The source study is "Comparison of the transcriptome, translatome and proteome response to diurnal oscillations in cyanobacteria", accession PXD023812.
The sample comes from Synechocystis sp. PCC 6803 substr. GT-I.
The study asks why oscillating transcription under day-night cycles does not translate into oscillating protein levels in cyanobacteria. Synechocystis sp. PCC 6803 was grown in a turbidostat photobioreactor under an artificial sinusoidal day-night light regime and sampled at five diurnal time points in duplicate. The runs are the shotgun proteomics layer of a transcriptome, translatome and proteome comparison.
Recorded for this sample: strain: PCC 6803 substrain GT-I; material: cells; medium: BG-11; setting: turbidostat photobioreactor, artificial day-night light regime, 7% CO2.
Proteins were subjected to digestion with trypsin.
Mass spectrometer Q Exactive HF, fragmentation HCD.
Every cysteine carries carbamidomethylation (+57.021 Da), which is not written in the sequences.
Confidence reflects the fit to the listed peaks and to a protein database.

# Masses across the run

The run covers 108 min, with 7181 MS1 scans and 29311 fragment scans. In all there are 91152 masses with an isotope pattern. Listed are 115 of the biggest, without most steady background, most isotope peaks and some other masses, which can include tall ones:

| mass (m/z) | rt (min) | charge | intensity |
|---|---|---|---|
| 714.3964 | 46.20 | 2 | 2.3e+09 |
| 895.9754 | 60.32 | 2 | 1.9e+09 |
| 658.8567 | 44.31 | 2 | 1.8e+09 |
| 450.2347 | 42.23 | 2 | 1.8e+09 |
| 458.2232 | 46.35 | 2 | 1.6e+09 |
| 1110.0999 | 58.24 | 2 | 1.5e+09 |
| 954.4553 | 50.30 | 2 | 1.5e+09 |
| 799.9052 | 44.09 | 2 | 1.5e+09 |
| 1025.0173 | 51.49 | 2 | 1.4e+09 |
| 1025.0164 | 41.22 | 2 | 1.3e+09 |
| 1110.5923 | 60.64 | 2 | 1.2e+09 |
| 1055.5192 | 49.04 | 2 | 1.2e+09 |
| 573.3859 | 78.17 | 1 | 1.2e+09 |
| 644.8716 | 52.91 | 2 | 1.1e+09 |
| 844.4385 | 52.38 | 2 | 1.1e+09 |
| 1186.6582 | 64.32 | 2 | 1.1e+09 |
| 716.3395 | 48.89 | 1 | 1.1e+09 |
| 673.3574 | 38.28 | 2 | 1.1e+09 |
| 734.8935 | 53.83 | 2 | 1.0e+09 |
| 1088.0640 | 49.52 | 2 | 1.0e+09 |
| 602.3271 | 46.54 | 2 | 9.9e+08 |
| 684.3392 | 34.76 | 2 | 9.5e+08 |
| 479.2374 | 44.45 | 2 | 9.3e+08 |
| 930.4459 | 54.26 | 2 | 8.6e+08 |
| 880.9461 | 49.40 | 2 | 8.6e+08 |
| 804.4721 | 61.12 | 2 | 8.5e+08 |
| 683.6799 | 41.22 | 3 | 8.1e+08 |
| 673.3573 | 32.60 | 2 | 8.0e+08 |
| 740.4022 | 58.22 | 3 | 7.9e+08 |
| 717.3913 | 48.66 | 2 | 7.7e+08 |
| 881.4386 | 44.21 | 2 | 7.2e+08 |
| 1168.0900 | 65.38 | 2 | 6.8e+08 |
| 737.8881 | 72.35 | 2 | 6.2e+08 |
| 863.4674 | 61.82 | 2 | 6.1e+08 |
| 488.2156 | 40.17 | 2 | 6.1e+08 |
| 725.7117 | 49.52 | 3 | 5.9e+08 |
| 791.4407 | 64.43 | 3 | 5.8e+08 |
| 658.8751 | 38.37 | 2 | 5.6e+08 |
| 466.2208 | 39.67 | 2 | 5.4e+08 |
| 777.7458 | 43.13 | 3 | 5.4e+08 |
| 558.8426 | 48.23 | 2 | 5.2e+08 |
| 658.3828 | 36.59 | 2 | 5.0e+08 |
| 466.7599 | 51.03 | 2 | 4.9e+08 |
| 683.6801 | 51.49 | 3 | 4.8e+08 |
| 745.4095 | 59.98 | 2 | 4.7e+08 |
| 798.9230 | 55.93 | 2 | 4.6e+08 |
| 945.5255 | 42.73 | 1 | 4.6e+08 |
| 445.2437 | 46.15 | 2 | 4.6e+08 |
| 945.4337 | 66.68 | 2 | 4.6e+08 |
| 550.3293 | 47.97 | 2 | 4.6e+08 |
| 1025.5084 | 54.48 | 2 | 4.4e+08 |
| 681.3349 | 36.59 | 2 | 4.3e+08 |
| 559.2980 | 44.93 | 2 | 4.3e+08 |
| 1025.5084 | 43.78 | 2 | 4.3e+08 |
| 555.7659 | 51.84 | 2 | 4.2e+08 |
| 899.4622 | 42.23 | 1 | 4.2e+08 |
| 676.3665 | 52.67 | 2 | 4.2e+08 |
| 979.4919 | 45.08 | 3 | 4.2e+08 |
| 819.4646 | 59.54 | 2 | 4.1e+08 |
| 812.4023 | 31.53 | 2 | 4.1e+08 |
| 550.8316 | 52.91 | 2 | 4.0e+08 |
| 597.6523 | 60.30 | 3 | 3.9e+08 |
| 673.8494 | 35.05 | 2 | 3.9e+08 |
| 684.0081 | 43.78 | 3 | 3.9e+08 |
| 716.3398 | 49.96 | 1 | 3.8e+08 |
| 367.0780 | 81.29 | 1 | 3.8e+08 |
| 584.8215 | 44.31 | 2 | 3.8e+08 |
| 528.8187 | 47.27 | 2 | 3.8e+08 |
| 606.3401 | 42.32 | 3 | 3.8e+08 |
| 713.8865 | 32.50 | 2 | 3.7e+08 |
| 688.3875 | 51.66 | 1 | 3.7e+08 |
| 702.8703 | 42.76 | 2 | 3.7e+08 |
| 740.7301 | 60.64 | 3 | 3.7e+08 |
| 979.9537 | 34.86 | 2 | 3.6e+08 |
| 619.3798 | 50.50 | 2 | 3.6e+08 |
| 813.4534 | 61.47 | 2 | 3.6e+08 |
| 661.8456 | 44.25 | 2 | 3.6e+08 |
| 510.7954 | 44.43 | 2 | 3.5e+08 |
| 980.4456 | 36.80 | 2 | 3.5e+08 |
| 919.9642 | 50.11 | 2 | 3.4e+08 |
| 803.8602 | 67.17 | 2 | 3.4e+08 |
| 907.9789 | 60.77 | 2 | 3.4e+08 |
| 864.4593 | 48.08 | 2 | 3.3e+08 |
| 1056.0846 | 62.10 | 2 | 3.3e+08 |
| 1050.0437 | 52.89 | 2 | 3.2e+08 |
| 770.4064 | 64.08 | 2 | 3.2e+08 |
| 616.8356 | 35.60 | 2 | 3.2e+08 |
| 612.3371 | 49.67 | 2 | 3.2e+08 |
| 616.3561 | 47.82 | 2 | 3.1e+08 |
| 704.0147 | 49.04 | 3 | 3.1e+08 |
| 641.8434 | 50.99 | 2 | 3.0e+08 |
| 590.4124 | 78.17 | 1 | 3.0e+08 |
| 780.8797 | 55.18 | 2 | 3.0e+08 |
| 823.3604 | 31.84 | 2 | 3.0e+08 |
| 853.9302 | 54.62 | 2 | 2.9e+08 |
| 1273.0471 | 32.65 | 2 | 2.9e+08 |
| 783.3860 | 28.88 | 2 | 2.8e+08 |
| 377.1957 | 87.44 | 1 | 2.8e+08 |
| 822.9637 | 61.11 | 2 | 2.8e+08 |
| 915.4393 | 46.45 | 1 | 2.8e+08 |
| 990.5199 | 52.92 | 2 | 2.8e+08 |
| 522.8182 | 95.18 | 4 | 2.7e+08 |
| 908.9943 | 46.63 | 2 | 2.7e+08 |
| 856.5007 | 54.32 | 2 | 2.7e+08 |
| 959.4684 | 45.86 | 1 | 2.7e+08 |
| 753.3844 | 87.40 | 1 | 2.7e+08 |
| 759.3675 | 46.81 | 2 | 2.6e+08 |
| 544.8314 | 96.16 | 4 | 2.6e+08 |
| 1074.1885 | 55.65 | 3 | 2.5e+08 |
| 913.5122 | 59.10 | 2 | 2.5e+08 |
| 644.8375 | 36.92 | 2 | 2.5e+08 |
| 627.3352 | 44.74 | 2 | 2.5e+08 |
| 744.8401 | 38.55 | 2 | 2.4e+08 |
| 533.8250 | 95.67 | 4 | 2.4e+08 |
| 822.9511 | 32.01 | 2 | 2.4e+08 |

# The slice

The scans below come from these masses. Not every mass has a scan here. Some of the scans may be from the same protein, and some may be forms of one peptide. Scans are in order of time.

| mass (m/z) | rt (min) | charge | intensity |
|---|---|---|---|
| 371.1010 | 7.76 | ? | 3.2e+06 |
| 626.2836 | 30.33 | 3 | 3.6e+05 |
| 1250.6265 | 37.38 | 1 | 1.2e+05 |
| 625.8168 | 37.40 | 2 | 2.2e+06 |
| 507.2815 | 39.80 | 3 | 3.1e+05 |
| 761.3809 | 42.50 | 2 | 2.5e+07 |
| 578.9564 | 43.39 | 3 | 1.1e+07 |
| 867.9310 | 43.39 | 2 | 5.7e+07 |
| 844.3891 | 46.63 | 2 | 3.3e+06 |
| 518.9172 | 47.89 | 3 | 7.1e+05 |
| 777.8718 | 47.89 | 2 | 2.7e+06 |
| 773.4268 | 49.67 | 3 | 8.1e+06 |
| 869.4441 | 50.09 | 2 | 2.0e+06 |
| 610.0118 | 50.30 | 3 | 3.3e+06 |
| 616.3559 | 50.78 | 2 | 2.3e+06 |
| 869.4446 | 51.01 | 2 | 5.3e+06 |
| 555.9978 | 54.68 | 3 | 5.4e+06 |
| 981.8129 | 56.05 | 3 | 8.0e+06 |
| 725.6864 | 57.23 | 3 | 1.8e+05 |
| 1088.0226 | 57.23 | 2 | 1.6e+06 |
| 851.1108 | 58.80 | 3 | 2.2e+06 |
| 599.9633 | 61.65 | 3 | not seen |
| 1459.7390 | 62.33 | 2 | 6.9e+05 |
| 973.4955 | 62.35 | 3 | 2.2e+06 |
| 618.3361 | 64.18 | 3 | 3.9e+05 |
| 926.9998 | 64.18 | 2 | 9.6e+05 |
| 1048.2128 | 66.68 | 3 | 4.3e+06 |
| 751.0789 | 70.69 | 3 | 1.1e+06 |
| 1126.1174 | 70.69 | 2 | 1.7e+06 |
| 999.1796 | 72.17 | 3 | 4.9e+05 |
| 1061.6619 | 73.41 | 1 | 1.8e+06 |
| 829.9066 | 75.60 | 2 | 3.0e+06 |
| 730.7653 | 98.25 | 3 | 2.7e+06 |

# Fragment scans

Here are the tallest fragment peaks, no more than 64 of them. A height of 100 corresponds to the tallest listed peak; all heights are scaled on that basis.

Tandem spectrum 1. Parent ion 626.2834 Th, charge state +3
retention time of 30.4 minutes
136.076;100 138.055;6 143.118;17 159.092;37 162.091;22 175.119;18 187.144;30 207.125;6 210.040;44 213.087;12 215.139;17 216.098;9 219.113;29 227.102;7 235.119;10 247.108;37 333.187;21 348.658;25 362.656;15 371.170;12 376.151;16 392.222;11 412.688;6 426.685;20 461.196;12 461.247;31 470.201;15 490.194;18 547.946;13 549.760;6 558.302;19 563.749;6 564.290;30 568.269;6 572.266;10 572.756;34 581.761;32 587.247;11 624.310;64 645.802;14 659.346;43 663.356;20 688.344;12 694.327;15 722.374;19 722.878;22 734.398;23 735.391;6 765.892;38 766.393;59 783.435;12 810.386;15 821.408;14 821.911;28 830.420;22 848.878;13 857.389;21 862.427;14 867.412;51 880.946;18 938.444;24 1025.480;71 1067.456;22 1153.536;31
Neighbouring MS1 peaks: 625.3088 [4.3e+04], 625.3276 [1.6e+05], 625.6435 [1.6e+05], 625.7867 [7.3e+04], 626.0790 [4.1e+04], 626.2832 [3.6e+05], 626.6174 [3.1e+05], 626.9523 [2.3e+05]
Best match: [Delta:H(2)C(2)]-YGENPHQSAGWYQTGR [70%]
Protein: Bifunctional purine biosynthesis protein PurH (purH, P74741), if the peptide is right
Marked peaks:
mz,ion
136.076,imm Y
1025.480,y9
624.310,y5
867.412,y7
247.108,b2
159.092,imm W
1153.536,y10
461.247,y4
219.113,a2
938.444,y8
162.091,a1
1067.456,b10
333.187,y3
426.685,b7++
490.194,b4
175.119,y1
376.151,b3
470.201,b8++
694.327,y12++
810.386,y6
362.656,b6++
645.802,y11++
461.196,b8-H2O++
587.247,b5
235.119,int(PH)
216.098,int(QS)
568.269,y10-H2O++
207.125,int(PH-CO)

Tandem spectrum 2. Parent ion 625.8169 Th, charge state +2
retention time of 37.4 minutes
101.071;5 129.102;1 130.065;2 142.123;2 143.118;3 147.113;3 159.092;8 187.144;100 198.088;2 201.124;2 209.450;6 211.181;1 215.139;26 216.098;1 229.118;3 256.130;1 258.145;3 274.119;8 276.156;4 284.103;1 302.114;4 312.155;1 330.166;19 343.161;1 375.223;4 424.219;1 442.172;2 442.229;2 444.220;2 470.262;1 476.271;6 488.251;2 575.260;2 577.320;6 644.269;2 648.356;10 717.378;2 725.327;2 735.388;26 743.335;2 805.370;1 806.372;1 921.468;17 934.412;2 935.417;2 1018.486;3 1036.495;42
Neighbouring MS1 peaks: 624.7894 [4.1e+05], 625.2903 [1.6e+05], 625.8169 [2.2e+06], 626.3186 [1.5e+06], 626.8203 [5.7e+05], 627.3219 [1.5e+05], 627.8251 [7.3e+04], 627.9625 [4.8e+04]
Best match: TLDWSATTVEK [99%]
Protein: Glutamine--fructose-6-phosphate aminotransferase [isomerizing] (glmS, P72720)
Marked peaks:
mz,ion
187.144,a2
1036.495,y9
735.388,y7
215.139,b2
330.166,b3
921.468,y8
648.356,y6
159.092,imm W
274.119,int(WS)
476.271,y4
577.320,y5
375.223,y3
276.156,y2
302.114,int(DW)
147.113,y1
1018.486,y9-H2O
258.145,y2-H2O
229.118,int(LD)
717.378,y7-H2O
201.124,int(TV)
312.155,b3-H2O
129.102,y1-H2O

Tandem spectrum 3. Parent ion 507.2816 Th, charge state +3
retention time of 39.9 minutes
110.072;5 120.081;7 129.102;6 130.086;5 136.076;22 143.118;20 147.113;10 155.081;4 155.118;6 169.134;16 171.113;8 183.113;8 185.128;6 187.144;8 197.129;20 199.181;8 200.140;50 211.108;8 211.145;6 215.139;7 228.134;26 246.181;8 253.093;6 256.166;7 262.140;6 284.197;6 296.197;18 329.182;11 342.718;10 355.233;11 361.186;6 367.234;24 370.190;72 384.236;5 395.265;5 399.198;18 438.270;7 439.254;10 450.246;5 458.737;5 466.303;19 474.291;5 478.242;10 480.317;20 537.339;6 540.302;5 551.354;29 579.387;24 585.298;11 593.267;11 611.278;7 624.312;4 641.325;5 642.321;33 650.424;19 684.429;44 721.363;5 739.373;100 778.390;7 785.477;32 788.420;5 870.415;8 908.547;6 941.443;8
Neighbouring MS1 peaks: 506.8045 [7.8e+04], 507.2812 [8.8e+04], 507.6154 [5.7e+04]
Best match: VPVVAIAMPGSVHDK [98%]
Protein: Glutamine--fructose-6-phosphate aminotransferase [isomerizing] (glmS, P72720)
Marked peaks:
mz,ion
739.373,y7
370.190,y7++
642.321,y6
551.354,int(PVVAIA)
579.387,b6
367.234,int(PVVA)
197.129,b2
143.118,int(VA-CO)
480.317,int(PVVAI)
466.303,b5
650.424,b7
296.197,b3
399.198,y3
169.134,a2
593.267,int(PGSVHD)
355.233,int(VAIA)
585.298,y5
147.113,y1
478.242,int(PGSVH)
870.415,y8
941.443,y9
171.113,int(VA)
256.166,int(AIA)
129.102,y1-H2O
361.186,y7-H2O++
253.093,int(HD)
262.140,y2
185.128,int(AI)
284.197,int(VAI)
721.363,y7-H2O
395.265,b4
110.072,imm H
130.086,y1-NH3
155.081,int(PG)
624.312,y6-H2O

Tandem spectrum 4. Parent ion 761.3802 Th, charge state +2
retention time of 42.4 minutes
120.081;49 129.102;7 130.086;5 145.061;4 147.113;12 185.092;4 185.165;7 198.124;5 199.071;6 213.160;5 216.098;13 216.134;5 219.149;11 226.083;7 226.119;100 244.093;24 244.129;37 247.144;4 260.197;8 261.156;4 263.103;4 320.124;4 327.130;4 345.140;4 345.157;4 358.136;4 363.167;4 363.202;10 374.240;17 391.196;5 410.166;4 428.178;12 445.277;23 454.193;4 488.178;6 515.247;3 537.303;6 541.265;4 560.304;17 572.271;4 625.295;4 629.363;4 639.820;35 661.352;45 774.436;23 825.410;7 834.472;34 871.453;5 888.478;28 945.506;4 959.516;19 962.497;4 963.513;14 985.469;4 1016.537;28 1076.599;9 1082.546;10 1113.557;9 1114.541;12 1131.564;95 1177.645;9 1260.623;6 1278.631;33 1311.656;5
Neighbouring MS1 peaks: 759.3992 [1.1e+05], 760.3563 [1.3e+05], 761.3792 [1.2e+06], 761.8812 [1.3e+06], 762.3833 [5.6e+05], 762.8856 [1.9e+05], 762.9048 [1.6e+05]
Best match: no confident match

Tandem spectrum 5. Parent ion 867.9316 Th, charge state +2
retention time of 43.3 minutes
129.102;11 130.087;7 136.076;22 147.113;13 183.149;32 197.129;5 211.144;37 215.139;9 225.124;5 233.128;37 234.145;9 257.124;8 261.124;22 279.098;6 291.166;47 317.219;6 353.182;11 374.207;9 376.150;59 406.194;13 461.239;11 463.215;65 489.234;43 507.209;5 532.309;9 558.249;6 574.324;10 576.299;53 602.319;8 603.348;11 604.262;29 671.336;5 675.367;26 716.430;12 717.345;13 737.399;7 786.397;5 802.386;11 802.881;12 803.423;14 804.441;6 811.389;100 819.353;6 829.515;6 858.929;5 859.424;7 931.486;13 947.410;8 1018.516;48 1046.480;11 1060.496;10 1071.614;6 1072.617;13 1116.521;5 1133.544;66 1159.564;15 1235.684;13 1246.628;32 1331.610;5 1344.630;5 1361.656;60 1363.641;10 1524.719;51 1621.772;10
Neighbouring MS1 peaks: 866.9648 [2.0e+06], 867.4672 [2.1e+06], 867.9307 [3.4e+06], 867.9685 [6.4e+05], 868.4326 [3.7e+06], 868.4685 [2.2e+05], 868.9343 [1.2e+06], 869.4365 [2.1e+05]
Best match: IPYDLDSQQVLGDGSK [99%]
Protein: Cytochrome f (petA, P26287)
Marked peaks:
mz,ion
811.389,y15++
1133.544,y11
463.215,y5
1361.656,y13
376.150,int(PYD)
576.299,y6
1524.719,y14
1018.516,y10
291.166,y3
489.234,b4
211.144,b2
233.128,int(PY-CO)
1246.628,y12
183.149,a2
604.262,int(PYDLD)
675.367,y7
261.124,int(PY)
136.076,imm Y
1159.564,b10
803.423,y8
147.113,y1
717.345,b6
406.194,y4
931.486,y9
802.881,y15-NH3++
461.239,a4
129.102,y1-H2O
802.386,y15-H2O++
574.324,a5
1621.772,y15
1060.496,b9
374.207,b3
234.145,y2
257.124,int(QQ)
602.319,b5
859.424,p-NH3++
130.087,y1-NH3
279.098,int(YD)
786.397,y8-NH3
507.209,int(YDLD)
1344.630,y13-NH3
1116.521,y11-NH3
858.929,p-H2O++
Another precursor seems to contribute: EIQQYNQILASQGLK, 2+, precursor 866.97. Ions: y3 317.219, y5 532.309, y6 603.348, y7 716.430, y8 829.515, y10 1071.614

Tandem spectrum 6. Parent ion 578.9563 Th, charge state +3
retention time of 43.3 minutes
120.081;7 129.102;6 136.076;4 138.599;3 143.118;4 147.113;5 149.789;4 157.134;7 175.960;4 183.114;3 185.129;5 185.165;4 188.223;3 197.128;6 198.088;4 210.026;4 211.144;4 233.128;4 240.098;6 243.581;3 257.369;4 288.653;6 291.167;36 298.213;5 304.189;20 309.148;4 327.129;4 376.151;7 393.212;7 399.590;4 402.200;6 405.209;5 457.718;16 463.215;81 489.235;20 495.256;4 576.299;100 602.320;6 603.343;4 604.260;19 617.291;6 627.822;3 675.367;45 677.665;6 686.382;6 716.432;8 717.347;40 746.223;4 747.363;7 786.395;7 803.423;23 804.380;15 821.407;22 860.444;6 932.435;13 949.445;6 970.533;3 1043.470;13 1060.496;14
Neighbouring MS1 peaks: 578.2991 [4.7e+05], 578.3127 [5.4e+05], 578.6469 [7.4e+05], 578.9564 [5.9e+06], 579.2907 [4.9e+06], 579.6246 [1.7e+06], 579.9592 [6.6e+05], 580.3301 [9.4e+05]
The same neutral mass as scan 5, at another charge and at about the same time. Shared peaks include that scan's b6, b9, y1, y3, y5, y6, y7 and y8.
Best match: IPYDLDSQQVLGDGSK [99%]
Protein: Cytochrome f (petA, P26287)
Marked peaks:
mz,ion
576.299,y6
463.215,y5
675.367,y7
717.347,b6
291.167,y3
803.423,y8
489.235,b4
604.260,int(PYDLD)
804.380,b7
1060.496,b9
1043.470,b9-NH3
932.435,b8
376.151,int(PYD)
393.212,y8-H2O++
786.395,y8-NH3
129.102,y1-H2O
602.320,b5
288.653,y6++
147.113,y1
211.144,b2
136.076,imm Y

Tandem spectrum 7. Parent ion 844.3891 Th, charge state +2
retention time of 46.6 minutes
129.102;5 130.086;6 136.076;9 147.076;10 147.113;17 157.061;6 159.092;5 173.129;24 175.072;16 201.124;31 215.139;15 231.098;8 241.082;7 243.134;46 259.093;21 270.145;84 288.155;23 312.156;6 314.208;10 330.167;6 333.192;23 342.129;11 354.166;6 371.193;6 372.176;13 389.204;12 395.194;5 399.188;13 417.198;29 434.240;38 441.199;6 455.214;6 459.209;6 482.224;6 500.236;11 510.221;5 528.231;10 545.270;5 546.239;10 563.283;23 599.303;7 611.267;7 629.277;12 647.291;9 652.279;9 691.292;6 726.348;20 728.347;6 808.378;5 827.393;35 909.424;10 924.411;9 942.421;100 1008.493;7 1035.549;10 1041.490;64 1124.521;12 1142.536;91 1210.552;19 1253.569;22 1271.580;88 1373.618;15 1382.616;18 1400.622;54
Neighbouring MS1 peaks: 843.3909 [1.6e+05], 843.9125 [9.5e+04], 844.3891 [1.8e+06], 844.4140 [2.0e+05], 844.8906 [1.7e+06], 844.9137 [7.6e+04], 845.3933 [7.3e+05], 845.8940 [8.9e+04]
Best match: SSLEETVDTYETWK [99%]
Protein: Peptide chain release factor 1 (prfA, P74707)
Marked peaks:
mz,ion
942.421,y7
1142.536,y9
1271.580,y10
270.145,b3-H2O
1041.490,y8
1400.622,y11
243.134,int(LE)
434.240,y3
827.393,y6
201.124,int(SL)
417.198,b4
173.129,int(SL-CO)
333.192,y2
563.283,y4
288.155,b3
1253.569,y10-H2O
259.093,int(EE)
726.348,y5
1382.616,y11-H2O
147.113,y1
175.072,b2
215.139,int(LE-CO)
399.188,b4-H2O
372.176,int(LEE)
1124.521,y9-H2O
629.277,b6-H2O
389.204,a4
546.239,b5
528.231,b5-H2O
147.076,a2
136.076,imm Y
647.291,b6
924.411,y7-H2O
231.098,int(ET)
241.082,int(EE-H2O)
728.347,b7-H2O
330.167,int(SLE)
312.156,int(SLE-H2O)
130.086,y1-NH3
354.166,int(LEE-H2O)
157.061,b2-H2O
459.209,int(SLEE)
545.270,y4-H2O
129.102,y1-H2O
159.092,imm W

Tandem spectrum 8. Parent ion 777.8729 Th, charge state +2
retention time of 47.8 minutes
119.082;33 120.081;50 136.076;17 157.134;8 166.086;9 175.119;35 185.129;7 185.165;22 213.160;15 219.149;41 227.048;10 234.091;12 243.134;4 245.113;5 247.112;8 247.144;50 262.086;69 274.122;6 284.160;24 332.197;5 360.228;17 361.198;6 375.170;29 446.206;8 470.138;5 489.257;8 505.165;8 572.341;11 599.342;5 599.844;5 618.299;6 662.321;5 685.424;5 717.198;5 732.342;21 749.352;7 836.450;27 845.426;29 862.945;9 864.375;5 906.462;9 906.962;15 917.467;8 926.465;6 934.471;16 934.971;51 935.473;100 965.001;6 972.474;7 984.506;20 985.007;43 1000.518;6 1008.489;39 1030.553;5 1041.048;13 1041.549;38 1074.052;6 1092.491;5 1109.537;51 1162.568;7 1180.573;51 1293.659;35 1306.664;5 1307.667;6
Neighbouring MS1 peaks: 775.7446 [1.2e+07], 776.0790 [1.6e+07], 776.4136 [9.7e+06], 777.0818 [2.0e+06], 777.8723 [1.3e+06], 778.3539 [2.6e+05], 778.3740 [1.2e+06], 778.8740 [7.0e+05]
Best match: TCLATYLNEQWR [99%]
Protein: Glutamine--fructose-6-phosphate aminotransferase [isomerizing] (glmS, P72720)
Marked peaks:
mz,ion
262.086,b2
1109.537,y8
1180.573,y9
1008.489,y7
175.119,y1
1293.659,y10
845.426,y6
375.170,b3
732.342,y5
136.076,imm Y
234.091,a2
446.206,b4
489.257,y3
1162.568,y9-H2O
618.299,y4
361.198,y2
Another precursor seems to contribute: FYNALM[Oxidation]DAQGIDLDSSASGQGR, 3+, precursor 778.02. Ions: y7 662.321, y8 749.352, y9 864.375, y11 1092.491

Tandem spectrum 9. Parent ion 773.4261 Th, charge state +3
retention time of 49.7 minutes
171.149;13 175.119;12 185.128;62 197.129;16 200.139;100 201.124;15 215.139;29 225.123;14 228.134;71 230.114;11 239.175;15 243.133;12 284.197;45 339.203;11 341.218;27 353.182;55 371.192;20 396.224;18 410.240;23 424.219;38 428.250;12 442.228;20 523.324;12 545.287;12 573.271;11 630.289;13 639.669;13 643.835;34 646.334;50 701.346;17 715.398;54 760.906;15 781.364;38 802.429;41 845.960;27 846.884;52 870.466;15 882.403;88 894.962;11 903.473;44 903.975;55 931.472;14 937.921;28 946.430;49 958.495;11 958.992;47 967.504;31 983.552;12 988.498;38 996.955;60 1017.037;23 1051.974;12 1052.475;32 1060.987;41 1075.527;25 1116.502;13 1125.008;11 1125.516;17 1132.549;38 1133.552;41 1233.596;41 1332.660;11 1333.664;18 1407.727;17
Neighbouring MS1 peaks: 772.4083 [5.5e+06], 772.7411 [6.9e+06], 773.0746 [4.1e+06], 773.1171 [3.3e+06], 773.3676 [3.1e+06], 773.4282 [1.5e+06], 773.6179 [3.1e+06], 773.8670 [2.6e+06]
Best match: IAVVQN[Deamidated]GIIENYQTLRDQLK isolated at M+2 [75%]
Protein: Glutamine--fructose-6-phosphate aminotransferase [isomerizing] (glmS, P72720), if the peptide is right
Marked peaks:
mz,ion
185.128,b2
903.975,y15++ 13C
958.992,y16-NH3++
284.197,b3
903.473,y15++
967.504,y16++
845.960,y14++
1017.037,y17++
1407.727,y11
760.906,y12++
958.495,y16-H2O++
894.962,y15-NH3++

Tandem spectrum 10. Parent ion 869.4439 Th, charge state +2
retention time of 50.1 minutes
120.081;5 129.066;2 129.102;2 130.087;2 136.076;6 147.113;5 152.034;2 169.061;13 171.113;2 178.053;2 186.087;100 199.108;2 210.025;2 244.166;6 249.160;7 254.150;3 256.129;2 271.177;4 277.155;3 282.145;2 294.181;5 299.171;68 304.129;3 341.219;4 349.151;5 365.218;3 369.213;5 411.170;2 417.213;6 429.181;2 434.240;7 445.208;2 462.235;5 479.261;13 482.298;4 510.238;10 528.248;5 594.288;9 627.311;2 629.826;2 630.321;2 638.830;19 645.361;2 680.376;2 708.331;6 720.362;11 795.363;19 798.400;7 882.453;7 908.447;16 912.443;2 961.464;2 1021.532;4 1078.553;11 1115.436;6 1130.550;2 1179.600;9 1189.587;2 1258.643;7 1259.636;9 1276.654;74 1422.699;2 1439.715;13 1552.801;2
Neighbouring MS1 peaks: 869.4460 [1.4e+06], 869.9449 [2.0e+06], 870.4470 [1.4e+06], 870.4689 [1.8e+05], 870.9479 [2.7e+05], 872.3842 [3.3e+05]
Best match: GQIYPTGLLSNN[Deamidated]NAFK [98%]
Protein: Cytochrome f (petA, P26287)
Marked peaks:
mz,ion
186.087,b2
1276.654,y12
299.171,b3
638.830,y12++
795.363,y7
908.447,y8
169.061,b2-NH3
479.261,y4
1439.715,y13
1078.553,y10
720.362,y13++
1179.600,y11
1259.636,b12
594.288,y5
1258.643,y12-H2O
434.240,a4
708.331,y6
136.076,imm Y
462.235,b4
120.081,imm F
147.113,y1
369.213,int(PTGL)
294.181,y2
1021.532,y9
482.298,int(PTGLL)
271.177,a3
277.155,y2-NH3
365.218,y3
171.113,int(GL)
256.129,int(PTG)
199.108,int(PT)
129.102,y1-H2O
630.321,y12-NH3++
445.208,b4-NH3
1552.801,y14
629.826,y12-H2O++
130.087,y1-NH3
1422.699,y13-NH3
282.145,b3-NH3

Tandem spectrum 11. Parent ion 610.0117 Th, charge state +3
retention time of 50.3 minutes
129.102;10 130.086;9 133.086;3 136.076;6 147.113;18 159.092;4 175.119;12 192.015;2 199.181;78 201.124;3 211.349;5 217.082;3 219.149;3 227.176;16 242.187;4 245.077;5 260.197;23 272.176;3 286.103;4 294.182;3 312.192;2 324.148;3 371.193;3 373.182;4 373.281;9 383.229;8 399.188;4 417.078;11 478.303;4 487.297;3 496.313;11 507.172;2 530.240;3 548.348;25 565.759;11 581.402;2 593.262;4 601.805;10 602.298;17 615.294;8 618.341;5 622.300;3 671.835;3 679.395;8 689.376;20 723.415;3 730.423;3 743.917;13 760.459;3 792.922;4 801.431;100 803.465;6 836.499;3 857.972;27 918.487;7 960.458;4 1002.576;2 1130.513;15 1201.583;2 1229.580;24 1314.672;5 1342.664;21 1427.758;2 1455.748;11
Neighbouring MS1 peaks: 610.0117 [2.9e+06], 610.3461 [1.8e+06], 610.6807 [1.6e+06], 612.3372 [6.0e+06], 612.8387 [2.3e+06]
Best match: IIN[Deamidated]EFDVREPAAVILK [99%]
Protein: Bifunctional purine biosynthesis protein PurH (purH, P74741)
Marked peaks:
mz,ion
801.431,y14++
199.181,a2
857.972,y15++
548.348,y10++
260.197,y2
147.113,y1
227.176,b2
743.917,y13++
1455.748,b13
129.102,y1-H2O
373.281,y3
130.086,y1-NH3
679.395,y12++
245.077,int(N[Deamidated]E)
792.922,y14-NH3++
242.187,y2-H2O
217.082,int(N[Deamidated]E-CO)
1427.758,a13
507.172,int(N[Deamidated]EFD)

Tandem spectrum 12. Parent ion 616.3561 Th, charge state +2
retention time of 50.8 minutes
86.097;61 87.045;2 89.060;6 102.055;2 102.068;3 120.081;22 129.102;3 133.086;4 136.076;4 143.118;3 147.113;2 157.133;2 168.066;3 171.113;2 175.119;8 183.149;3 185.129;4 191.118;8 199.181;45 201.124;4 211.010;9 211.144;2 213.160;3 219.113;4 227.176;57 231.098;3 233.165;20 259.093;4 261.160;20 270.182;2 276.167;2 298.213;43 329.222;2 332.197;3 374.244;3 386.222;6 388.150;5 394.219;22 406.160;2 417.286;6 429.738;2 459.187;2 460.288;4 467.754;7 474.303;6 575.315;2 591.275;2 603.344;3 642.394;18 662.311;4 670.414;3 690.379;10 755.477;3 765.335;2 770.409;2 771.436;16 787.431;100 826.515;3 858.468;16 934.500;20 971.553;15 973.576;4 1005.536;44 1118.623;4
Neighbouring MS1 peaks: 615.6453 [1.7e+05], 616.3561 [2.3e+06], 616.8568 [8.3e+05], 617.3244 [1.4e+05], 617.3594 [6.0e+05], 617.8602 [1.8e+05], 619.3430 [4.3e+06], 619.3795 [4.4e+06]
Best match: LLAFPSESVLR [99%]
Protein: histidine kinase (sll1296, P73172)
Marked peaks:
mz,ion
787.431,y7
86.097,imm L/I
227.176,b2
199.181,a2
1005.536,y9
298.213,b3
394.219,y7++
120.081,imm F
934.500,y8
690.379,y6
175.119,y1
191.118,int(AF-CO)
467.754,y8++
474.303,y4
185.129,int(LA)
219.113,int(AF)
1118.623,y10
332.197,int(LAF)
213.160,int(VL)
603.344,y5
157.133,int(LA-CO)
770.409,y7-NH3
102.055,imm E

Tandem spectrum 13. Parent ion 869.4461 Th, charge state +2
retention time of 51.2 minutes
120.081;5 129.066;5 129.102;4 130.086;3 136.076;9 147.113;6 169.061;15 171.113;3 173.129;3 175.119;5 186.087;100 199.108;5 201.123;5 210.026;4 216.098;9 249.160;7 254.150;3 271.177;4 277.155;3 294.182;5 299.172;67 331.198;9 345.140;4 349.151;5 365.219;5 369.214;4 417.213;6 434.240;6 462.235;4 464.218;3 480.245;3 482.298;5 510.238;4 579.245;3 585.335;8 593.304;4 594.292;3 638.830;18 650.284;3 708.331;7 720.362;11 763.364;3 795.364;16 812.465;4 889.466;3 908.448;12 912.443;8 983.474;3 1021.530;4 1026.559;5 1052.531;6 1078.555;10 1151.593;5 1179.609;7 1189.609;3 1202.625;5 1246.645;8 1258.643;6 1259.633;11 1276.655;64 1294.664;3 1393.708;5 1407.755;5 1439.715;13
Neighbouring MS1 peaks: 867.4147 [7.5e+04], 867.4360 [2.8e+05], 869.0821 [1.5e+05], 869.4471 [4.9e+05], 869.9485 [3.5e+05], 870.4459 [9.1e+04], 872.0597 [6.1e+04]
The same precursor as scan 10. A modification may sit on another residue here, which would move the fragments between the two sites. Recurring here: scan 10's y8, y9, y10, y11, y12, y12++, y13 and y13++.
Best match: GQIYPTGLLSNNN[Deamidated]AFK [50%]; else GQIYPTGLLSN[Deamidated]NNAFK [35%]; else GQIYPTGLLSNN[Deamidated]NAFK [10%]
Protein: Cytochrome f (petA, P26287)
Marked peaks for the first candidate:
mz,ion
186.087,b2
299.172,b3
1276.655,y12
638.830,y12++
795.364,y7
169.061,b2-NH3
1439.715,y13
908.448,y8
720.362,y13++
1259.633,y12-NH3
1078.555,y10
136.076,imm Y
1179.609,y11
708.331,y6
147.113,y1
434.240,a4
1258.643,b12
120.081,imm F
294.182,y2
201.123,int(LS)
482.298,int(PTGLL)
365.219,y3
199.108,int(PT)
369.214,int(PTGL)
129.102,y1-H2O
1021.530,y9
271.177,a3
462.235,b4
480.245,y4
173.129,int(LS-CO)
594.292,y5
171.113,int(GL)
277.155,y2-NH3
130.086,y1-NH3

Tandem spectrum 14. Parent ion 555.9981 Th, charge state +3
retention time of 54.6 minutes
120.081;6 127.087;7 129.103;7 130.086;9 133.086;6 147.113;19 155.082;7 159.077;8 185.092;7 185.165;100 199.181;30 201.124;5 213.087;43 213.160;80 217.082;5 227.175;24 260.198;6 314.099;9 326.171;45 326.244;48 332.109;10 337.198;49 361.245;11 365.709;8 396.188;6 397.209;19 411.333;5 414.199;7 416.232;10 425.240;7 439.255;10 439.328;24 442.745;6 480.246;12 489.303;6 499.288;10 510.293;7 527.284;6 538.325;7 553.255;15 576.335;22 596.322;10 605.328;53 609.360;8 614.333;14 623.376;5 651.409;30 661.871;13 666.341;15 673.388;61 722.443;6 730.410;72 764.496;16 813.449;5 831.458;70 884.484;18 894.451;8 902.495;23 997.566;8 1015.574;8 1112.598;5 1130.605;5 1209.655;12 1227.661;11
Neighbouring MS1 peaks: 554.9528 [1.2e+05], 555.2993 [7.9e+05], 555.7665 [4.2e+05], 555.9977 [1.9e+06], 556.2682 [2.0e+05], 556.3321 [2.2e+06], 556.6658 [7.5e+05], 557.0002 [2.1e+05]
Best match: VLILPDLATGPSQTIK [99%]
Protein: Bifunctional purine biosynthesis protein PurH (purH, P74741)
Marked peaks:
mz,ion
185.165,a2
213.160,b2
730.410,y7
831.458,y8
673.388,y6
605.328,y12-H2O++
337.198,y6++
326.244,b3
326.171,int(LPD)
213.087,int(PD)
651.409,b6
199.181,int(LI-CO)
227.175,int(LI)
439.328,b4
902.495,y9
576.335,y5
147.113,y1
397.209,int(PDLA)
884.484,y9-H2O
764.496,b7
614.333,y12++
661.871,y13-H2O++
1209.655,y12-H2O
361.245,y3
1227.661,y12
439.255,int(ILPD)
499.288,y10-H2O++
416.232,y8++
130.086,y1-NH3
1015.574,y10
997.566,y10-H2O
159.077,int(TG)
365.709,y7++
155.082,int(GP)
185.092,int(PS)
414.199,int(PSQT)
129.103,y1-H2O
127.087,int(GP-CO)
489.303,y4
260.198,y2
527.284,int(PSQTI)
442.745,y9-H2O++
411.333,a4
813.449,y8-H2O
1130.605,y11
1112.598,y11-H2O

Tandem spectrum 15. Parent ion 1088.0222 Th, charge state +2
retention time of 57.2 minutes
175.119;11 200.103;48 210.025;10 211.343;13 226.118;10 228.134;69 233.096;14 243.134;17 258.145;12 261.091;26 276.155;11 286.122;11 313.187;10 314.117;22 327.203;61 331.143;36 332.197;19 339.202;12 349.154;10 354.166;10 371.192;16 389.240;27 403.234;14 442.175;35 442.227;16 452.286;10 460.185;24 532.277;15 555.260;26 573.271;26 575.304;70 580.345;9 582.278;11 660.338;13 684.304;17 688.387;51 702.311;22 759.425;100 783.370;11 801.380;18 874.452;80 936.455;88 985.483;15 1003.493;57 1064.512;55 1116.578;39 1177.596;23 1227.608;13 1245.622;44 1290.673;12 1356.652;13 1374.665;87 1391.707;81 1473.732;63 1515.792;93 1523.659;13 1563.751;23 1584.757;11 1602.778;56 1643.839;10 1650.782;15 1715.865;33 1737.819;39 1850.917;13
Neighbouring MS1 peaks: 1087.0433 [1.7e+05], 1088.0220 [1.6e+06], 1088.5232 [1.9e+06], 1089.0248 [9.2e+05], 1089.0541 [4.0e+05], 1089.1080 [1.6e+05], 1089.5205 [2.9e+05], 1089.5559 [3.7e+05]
Best match: EMAQLEVEELEN[Deamidated]AIGELEK [99%]
Protein: Peptide chain release factor 1 (prfA, P74707)
Marked peaks:
mz,ion
759.425,y7
1374.665,y12
874.452,y8
575.304,y5
1473.732,y13
1003.493,y9
1602.778,y14
688.387,y6
200.103,int(AQ)
1245.622,y11
1116.578,y10
331.143,int(MAQ)
442.175,b4-H2O
1715.865,y15
389.240,y3
555.260,b5-H2O
261.091,b2
573.271,b5
460.185,b4
702.311,b6
314.117,b3-H2O
801.380,b7
684.304,b6-H2O
243.134,int(LE)
442.227,int(AQLE)
371.192,int(QLE)
985.483,y9-H2O
233.096,a2
1356.652,y12-H2O
1227.608,y11-H2O
258.145,y2-H2O
1584.757,y14-H2O
783.370,b7-H2O
276.155,y2
313.187,int(AQL)

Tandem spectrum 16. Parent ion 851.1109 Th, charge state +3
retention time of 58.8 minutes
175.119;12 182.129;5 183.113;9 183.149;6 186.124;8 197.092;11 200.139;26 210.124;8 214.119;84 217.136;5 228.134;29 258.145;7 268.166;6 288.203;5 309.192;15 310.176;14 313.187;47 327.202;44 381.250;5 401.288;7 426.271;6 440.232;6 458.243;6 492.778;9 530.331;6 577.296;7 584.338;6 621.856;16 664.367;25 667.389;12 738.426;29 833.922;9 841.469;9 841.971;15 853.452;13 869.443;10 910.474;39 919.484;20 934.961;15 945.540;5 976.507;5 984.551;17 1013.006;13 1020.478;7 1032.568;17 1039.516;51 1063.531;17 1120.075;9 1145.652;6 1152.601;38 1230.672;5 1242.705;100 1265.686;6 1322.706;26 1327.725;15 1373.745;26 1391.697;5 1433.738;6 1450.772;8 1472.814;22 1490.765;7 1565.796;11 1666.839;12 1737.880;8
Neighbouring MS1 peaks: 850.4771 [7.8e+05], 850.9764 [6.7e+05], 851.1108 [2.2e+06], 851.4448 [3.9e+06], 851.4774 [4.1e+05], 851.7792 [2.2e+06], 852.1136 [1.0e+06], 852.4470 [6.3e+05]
Best match: VNVLTGVMATDQGLIEGN[Deamidated]AHELLR [99%]
Protein: Photosystem I biogenesis protein BtpA (btpA, P72966)
Marked peaks:
mz,ion
214.119,b2
1039.516,y9
313.187,b3
327.202,int(NVL)
910.474,y8
1152.601,y10
738.426,y6
1322.706,y12
1063.531,y20++
934.961,y17++
853.452,y7
1013.006,y19++
667.389,y5
175.119,y1
1666.839,y15
1565.796,y14
197.092,b2-NH3
869.443,y16++
833.922,y15++
1120.075,y21++
186.124,a2
1737.880,y16
1450.772,y13
258.145,int(TGV)
401.288,y3
1265.686,y11
1433.738,y13-NH3
530.331,y4
426.271,b4
584.338,b6
288.203,y2

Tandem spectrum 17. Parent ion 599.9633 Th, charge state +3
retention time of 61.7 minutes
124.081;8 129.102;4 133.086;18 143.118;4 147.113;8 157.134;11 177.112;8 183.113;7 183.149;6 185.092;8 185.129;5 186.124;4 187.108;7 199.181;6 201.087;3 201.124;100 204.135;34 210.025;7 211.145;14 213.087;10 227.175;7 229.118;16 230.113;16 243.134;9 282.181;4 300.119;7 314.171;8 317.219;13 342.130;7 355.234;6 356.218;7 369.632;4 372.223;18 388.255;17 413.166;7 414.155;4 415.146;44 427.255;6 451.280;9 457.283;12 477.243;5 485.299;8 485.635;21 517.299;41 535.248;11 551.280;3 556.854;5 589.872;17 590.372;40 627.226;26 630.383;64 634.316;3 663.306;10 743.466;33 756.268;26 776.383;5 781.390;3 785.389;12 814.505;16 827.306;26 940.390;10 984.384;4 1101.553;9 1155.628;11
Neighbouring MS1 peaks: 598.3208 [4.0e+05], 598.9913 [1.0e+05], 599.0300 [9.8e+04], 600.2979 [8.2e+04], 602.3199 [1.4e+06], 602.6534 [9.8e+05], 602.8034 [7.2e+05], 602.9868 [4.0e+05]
Best match: DLPSDDPDEALLEAIGK [99%]
Protein: Glutamine--fructose-6-phosphate aminotransferase [isomerizing] (glmS, P72720)
Marked peaks:
mz,ion
201.124,a2
630.383,y6
415.146,int(PSDD)
517.299,y5
204.135,y2
743.466,y7
627.226,int(PSDDPD)
388.255,y4
814.505,y8
229.118,b2
211.145,int(LP)
317.219,y3
785.389,y15++
1155.628,y11
157.134,int(AL-CO)
213.087,int(DP)
243.134,int(LE)
314.171,int(EAL)
147.113,y1
185.092,int(PS)
300.119,int(PSD)
227.175,int(LL)
342.130,int(PDE)
187.108,y2-NH3
356.218,int(LLE)
413.166,int(PDEA)
199.181,int(LL-CO)
183.149,int(LP-CO)
427.255,int(EALL)
776.383,y15-H2O++
185.129,int(AL)
129.102,y1-H2O
984.384,b9
186.124,y2-H2O
201.087,int(EA)

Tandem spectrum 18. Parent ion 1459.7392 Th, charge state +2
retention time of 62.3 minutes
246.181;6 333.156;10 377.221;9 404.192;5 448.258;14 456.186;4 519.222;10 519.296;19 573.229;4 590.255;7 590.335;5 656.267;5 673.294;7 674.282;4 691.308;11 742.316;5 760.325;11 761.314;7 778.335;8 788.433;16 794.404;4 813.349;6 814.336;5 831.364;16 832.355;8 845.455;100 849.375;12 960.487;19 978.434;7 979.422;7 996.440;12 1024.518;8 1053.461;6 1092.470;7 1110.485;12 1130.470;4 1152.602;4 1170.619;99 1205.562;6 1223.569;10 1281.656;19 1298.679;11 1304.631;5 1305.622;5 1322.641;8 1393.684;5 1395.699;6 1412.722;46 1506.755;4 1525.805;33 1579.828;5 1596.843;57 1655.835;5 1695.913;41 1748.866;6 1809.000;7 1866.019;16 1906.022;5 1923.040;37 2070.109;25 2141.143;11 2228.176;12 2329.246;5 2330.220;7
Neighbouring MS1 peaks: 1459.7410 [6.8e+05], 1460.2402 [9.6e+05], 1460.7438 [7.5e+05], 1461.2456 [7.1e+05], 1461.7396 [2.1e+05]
Best match: AFNADATSAFGGIVALNQPLDGPTAAAMVK [99%]
Protein: Bifunctional purine biosynthesis protein PurH (purH, P74741)
Marked peaks:
mz,ion
845.455,y9
1170.619,y12
1596.843,y16
1412.722,y14
1695.913,y17
1923.040,y20
1525.805,y15
2070.109,y21
519.296,y5
960.487,y10
1281.656,y13-NH3
831.364,b9-H2O
1866.019,y19
788.433,y8
448.258,y4
2228.176,y23
1110.485,b12
996.440,b10
849.375,b9
1298.679,y13
2141.143,y22
760.325,b8-H2O
691.308,b7
333.156,b3
519.222,b5
1223.569,b13
377.221,y3
832.355,b9-NH3
778.335,b8
1322.641,b14
978.434,b10-H2O
979.422,b10-NH3
1092.470,b12-H2O
590.255,b6
673.294,b7-H2O
761.314,b8-NH3
1809.000,y18
1395.699,y14-NH3
1053.461,b11
1205.562,b13-H2O
1748.866,b18
246.181,y2
1393.684,b15
404.192,b4
590.335,y6
1579.828,y16-NH3
1305.622,b14-NH3
1906.022,y20-NH3
1304.631,b14-H2O
674.282,b7-NH3
573.229,b6-NH3
1152.602,y12-H2O
1506.755,b16

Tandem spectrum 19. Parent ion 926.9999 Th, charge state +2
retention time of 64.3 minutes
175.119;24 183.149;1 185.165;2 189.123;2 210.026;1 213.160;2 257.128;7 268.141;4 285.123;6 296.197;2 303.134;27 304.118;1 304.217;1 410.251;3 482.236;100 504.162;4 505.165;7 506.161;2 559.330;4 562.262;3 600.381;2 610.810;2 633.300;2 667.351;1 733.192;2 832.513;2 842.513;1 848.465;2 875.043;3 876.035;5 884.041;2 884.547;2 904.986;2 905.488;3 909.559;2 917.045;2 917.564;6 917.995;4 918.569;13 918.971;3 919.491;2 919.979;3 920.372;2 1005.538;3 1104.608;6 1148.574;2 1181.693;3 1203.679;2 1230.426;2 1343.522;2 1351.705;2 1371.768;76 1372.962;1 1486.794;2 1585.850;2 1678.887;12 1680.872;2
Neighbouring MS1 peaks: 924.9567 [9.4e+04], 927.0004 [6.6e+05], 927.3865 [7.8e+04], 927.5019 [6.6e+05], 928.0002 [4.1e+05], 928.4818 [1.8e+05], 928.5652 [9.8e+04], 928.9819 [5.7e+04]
Best match: [Gln->pyro-Glu]-QRVDPAVVSAMTLIVDR [99%]
Protein: Photosystem I biogenesis protein BtpA (btpA, P72966)
Marked peaks:
mz,ion
482.236,b4
1371.768,y13
175.119,y1
1678.887,b16
1104.608,y10
268.141,b2
917.995,p-H2O++
1005.538,y9
562.262,b5-NH3
1203.679,y11
1351.705,b13
633.300,b6-NH3
848.465,b8
185.165,int(IV-CO)
1486.794,y14
610.810,b12-H2O++
1585.850,y15
213.160,int(IV)
667.351,b13-H2O++

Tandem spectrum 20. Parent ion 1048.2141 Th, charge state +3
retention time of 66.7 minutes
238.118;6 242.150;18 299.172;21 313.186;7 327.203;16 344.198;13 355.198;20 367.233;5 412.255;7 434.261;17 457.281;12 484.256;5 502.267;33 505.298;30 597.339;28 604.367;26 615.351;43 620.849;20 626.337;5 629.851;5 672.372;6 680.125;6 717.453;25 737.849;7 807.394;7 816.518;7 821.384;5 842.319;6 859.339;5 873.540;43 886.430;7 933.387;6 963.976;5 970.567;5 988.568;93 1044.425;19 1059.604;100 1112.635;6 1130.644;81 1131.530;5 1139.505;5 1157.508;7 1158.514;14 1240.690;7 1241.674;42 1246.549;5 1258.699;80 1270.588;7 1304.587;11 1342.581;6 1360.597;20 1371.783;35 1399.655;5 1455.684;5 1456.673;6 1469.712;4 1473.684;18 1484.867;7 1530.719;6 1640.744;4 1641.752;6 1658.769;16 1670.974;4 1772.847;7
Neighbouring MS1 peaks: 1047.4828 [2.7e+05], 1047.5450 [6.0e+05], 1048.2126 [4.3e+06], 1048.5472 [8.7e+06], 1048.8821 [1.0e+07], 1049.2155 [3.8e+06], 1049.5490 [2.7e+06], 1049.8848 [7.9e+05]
Best match: GTPVFIGSGADEDNIGQLIQAAN[Deamidated]GVIVASSLK [99%]
Protein: Photosystem I biogenesis protein BtpA (btpA, P72966)
Marked peaks:
mz,ion
1059.604,y11
988.568,y10
1130.644,y12
1258.699,y13
873.540,y9
615.351,b6
1241.674,y13-NH3
1371.783,y14
502.267,b5
505.298,y5
597.339,b6-H2O
604.367,y6
717.453,y7
299.172,int(IGQ)
620.849,y13-H2O++
1360.597,b14
355.198,b4
1473.684,b15
242.150,int(QL)
434.261,y4
327.203,a4
1658.769,b17
344.198,int(PVF)
457.281,int(PVFI)
313.186,int(IQA)
816.518,y8
1484.867,y15
1240.690,y13-H2O
412.255,int(IGQL)
672.372,b7
1112.635,y12-H2O
238.118,b3-H2O
1342.581,b14-H2O
1641.752,b17-NH3
1530.719,b16
1455.684,b15-H2O
1131.530,b12
629.851,y13++
484.256,b5-H2O
1246.549,b13
1640.744,b17-H2O

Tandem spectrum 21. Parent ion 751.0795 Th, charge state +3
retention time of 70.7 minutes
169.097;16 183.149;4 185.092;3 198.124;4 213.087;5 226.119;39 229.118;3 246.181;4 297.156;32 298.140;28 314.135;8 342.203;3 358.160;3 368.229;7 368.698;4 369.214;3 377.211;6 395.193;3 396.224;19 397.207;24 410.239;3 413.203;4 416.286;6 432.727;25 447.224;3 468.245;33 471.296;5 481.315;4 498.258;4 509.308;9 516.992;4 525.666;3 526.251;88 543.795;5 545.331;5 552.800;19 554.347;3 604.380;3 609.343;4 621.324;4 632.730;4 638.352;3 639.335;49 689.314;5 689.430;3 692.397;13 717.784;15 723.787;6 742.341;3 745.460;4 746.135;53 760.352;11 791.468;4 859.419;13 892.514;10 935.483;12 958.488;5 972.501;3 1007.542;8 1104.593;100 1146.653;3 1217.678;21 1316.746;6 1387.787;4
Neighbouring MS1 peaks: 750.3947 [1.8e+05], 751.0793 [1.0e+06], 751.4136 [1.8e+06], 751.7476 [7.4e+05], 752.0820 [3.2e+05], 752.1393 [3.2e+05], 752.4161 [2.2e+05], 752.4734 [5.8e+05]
Best match: [Delta:H(2)C(2)]-AAEVEIPQAVLPDTVFEAVVK [90%]
Protein: Cytochrome f (petA, P26287)
Marked peaks:
mz,ion
1104.593,y10
526.251,b5
639.335,b6
226.119,int(PQ)
468.245,int(EIPQ)
297.156,int(PQA)
298.140,b3
397.207,b4
1217.678,y11
552.800,y10++
396.224,int(PQAV)
169.097,b2
692.397,y6
935.483,b9
892.514,y8
509.308,int(PQAVL)
1007.542,y9
314.135,int(PDT)
416.286,y4
1316.746,y12
213.087,int(PD)
543.795,y10-H2O++
689.314,int(PDTVFE)
545.331,y5
791.468,y7
621.324,b6-H2O
609.343,y11++
413.203,int(PDTV)
1387.787,y13
498.258,a5
246.181,y2
198.124,int(PQ-CO)
358.160,int(EVE)
410.239,int(IPQA)
447.224,int(VFEA)
369.214,a4
342.203,int(VEI)
185.092,int(PD-CO)
229.118,int(EV)

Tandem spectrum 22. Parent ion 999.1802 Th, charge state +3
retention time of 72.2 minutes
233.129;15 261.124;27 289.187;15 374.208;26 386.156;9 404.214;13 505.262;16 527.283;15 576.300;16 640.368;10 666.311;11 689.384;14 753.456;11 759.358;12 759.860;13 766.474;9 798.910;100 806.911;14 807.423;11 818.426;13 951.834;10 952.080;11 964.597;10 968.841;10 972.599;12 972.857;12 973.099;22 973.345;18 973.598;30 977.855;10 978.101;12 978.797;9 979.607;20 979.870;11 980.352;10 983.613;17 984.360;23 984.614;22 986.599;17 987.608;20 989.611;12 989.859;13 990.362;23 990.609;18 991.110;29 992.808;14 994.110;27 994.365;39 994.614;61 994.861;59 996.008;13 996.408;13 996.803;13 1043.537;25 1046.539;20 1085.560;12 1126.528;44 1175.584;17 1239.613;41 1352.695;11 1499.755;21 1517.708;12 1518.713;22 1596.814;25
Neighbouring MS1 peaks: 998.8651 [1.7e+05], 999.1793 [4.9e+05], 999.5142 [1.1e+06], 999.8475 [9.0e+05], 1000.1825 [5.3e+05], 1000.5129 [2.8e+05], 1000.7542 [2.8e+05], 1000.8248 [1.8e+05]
Best match: GLADGIILSGWATGSPPNLEDLELATN[Deamidated]AAK [90%]
Protein: Photosystem I biogenesis protein BtpA (btpA, P72966)
Marked peaks:
mz,ion
798.910,y15++
1596.814,y15
1499.755,y14
1046.539,y10
1175.584,y11
505.262,y5
576.300,y6
289.187,y3
527.283,b6
689.384,y7
404.214,y4
818.426,y8
753.456,b8
666.311,int(PPNLED)
640.368,b7

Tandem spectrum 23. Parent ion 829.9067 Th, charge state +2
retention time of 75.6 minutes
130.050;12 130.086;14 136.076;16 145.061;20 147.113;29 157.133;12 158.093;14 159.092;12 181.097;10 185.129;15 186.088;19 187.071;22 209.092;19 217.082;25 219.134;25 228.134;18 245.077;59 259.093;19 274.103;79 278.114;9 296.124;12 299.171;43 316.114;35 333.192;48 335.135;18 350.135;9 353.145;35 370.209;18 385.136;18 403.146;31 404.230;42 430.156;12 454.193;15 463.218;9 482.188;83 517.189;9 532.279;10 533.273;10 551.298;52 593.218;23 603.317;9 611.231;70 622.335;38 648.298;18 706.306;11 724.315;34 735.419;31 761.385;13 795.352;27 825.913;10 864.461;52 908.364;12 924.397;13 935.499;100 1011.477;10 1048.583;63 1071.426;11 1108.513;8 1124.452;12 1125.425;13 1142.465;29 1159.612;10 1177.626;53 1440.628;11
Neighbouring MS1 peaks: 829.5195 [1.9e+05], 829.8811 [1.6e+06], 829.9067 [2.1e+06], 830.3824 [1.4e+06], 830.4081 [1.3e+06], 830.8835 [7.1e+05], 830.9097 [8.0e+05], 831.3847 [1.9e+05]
Best match: [Gln->pyro-Glu]-QPSGEELAELAFAWK [99%]
Protein: Bifunctional purine biosynthesis protein PurH (purH, P74741)
Marked peaks:
mz,ion
935.499,y8
482.188,b5
274.103,int(SGE)
611.231,b6
1048.583,y9
1177.626,y10
864.461,y7
551.298,y4
333.192,y2
404.230,y3
622.335,y5
353.145,b4
724.315,b7
403.146,int(SGEE)
735.419,y6
147.113,y1
795.352,b8
593.218,b6-H2O
187.071,int(GE)
145.061,int(SG)
259.093,int(EE)
209.092,b2
335.135,b4-H2O
185.129,int(LA)
454.193,a5
130.086,y1-NH3
924.397,b9
296.124,b3
159.092,imm W
157.133,int(LA-CO)
706.306,b7-H2O
181.097,a2
1159.612,y10-H2O
278.114,b3-H2O
1108.513,b11
Another precursor seems to contribute: DEANSYLDYAINALS, 2+, precursor 829.88. Ions: y2 219.134, b2 245.077, b3 316.114, b4 430.156, b5 517.189, b8 908.364, b9 1071.426, b10 1142.465, b13 1440.628

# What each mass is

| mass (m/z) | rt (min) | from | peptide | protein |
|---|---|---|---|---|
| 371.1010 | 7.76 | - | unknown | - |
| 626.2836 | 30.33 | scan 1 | [Delta:H(2)C(2)]-YGENPHQSAGWYQTGR (uncertain) | purH, if the peptide is right |
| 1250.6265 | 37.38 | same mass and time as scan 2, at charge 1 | TLDWSATTVEK | glmS |
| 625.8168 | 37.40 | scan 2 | TLDWSATTVEK | glmS |
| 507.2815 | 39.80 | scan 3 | VPVVAIAMPGSVHDK | glmS |
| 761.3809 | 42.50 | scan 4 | unknown | - |
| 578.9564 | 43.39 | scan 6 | IPYDLDSQQVLGDGSK | petA |
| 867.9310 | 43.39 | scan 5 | IPYDLDSQQVLGDGSK | petA |
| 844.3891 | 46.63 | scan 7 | SSLEETVDTYETWK | prfA |
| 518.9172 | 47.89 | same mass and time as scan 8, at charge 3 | TCLATYLNEQWR | glmS |
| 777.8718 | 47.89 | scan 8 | TCLATYLNEQWR | glmS |
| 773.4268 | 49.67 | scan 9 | IAVVQN[Deamidated]GIIENYQTLRDQLK isolated at M+2 (uncertain) | glmS, if the peptide is right |
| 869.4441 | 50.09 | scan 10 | GQIYPTGLLSNN[Deamidated]NAFK | petA |
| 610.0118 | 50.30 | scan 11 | IIN[Deamidated]EFDVREPAAVILK | purH |
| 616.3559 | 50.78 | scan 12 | LLAFPSESVLR | histidine kinase (P73172) |
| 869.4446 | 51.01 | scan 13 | GQIYPTGLLSNNN[Deamidated]AFK (site uncertain) | petA |
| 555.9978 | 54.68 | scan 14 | VLILPDLATGPSQTIK | purH |
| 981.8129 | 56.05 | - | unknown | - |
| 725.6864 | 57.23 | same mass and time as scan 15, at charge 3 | EMAQLEVEELEN[Deamidated]AIGELEK | prfA |
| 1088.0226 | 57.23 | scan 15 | EMAQLEVEELEN[Deamidated]AIGELEK | prfA |
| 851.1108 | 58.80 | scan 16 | VNVLTGVMATDQGLIEGN[Deamidated]AHELLR | btpA |
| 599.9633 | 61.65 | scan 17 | DLPSDDPDEALLEAIGK | glmS |
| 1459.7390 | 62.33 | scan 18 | AFNADATSAFGGIVALNQPLDGPTAAAMVK | purH |
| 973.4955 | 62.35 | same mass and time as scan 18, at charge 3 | AFNADATSAFGGIVALNQPLDGPTAAAMVK | purH |
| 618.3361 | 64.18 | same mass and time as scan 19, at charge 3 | [Gln->pyro-Glu]-QRVDPAVVSAMTLIVDR | btpA |
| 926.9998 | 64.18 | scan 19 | [Gln->pyro-Glu]-QRVDPAVVSAMTLIVDR | btpA |
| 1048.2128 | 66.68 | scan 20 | GTPVFIGSGADEDNIGQLIQAAN[Deamidated]GVIVASSLK | btpA |
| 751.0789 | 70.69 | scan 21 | [Delta:H(2)C(2)]-AAEVEIPQAVLPDTVFEAVVK | petA |
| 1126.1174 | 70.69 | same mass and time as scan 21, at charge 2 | [Delta:H(2)C(2)]-AAEVEIPQAVLPDTVFEAVVK | petA |
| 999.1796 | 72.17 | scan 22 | GLADGIILSGWATGSPPNLEDLELATN[Deamidated]AAK | btpA |
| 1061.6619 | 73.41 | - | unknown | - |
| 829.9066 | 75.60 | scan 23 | [Gln->pyro-Glu]-QPSGEELAELAFAWK | purH |
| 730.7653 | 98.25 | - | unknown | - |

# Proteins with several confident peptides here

- Scans 2, 3, 8 and 17: 4 peptides of Glutamine--fructose-6-phosphate aminotransferase [isomerizing] (glmS, P72720). These scans cover residues 139-155, 243-253, 273-284 and 537-551 of its 631 residues. Scan 9 may belong here too.
- Scans 5, 6, 10, 13 and 21: 3 peptides of Cytochrome f (petA, P26287). These scans cover residues 75-111 and 202-217 of its 328 residues.
- Scans 7 and 15: 2 peptides of Peptide chain release factor 1 (prfA, P74707). These scans cover residues 44-57 and 81-99 of its 365 residues.
- Scans 11, 14, 18 and 23: 4 peptides of Bifunctional purine biosynthesis protein PurH (purH, P74741). These scans cover residues 259-274, 294-323, 350-365 and 393-407 of its 511 residues. Scan 1 may belong here too.
- Scans 16, 19, 20 and 22: 4 peptides of Photosystem I biogenesis protein BtpA (btpA, P72966). These scans cover residues 67-83, 118-141 and 180-241 of its 287 residues.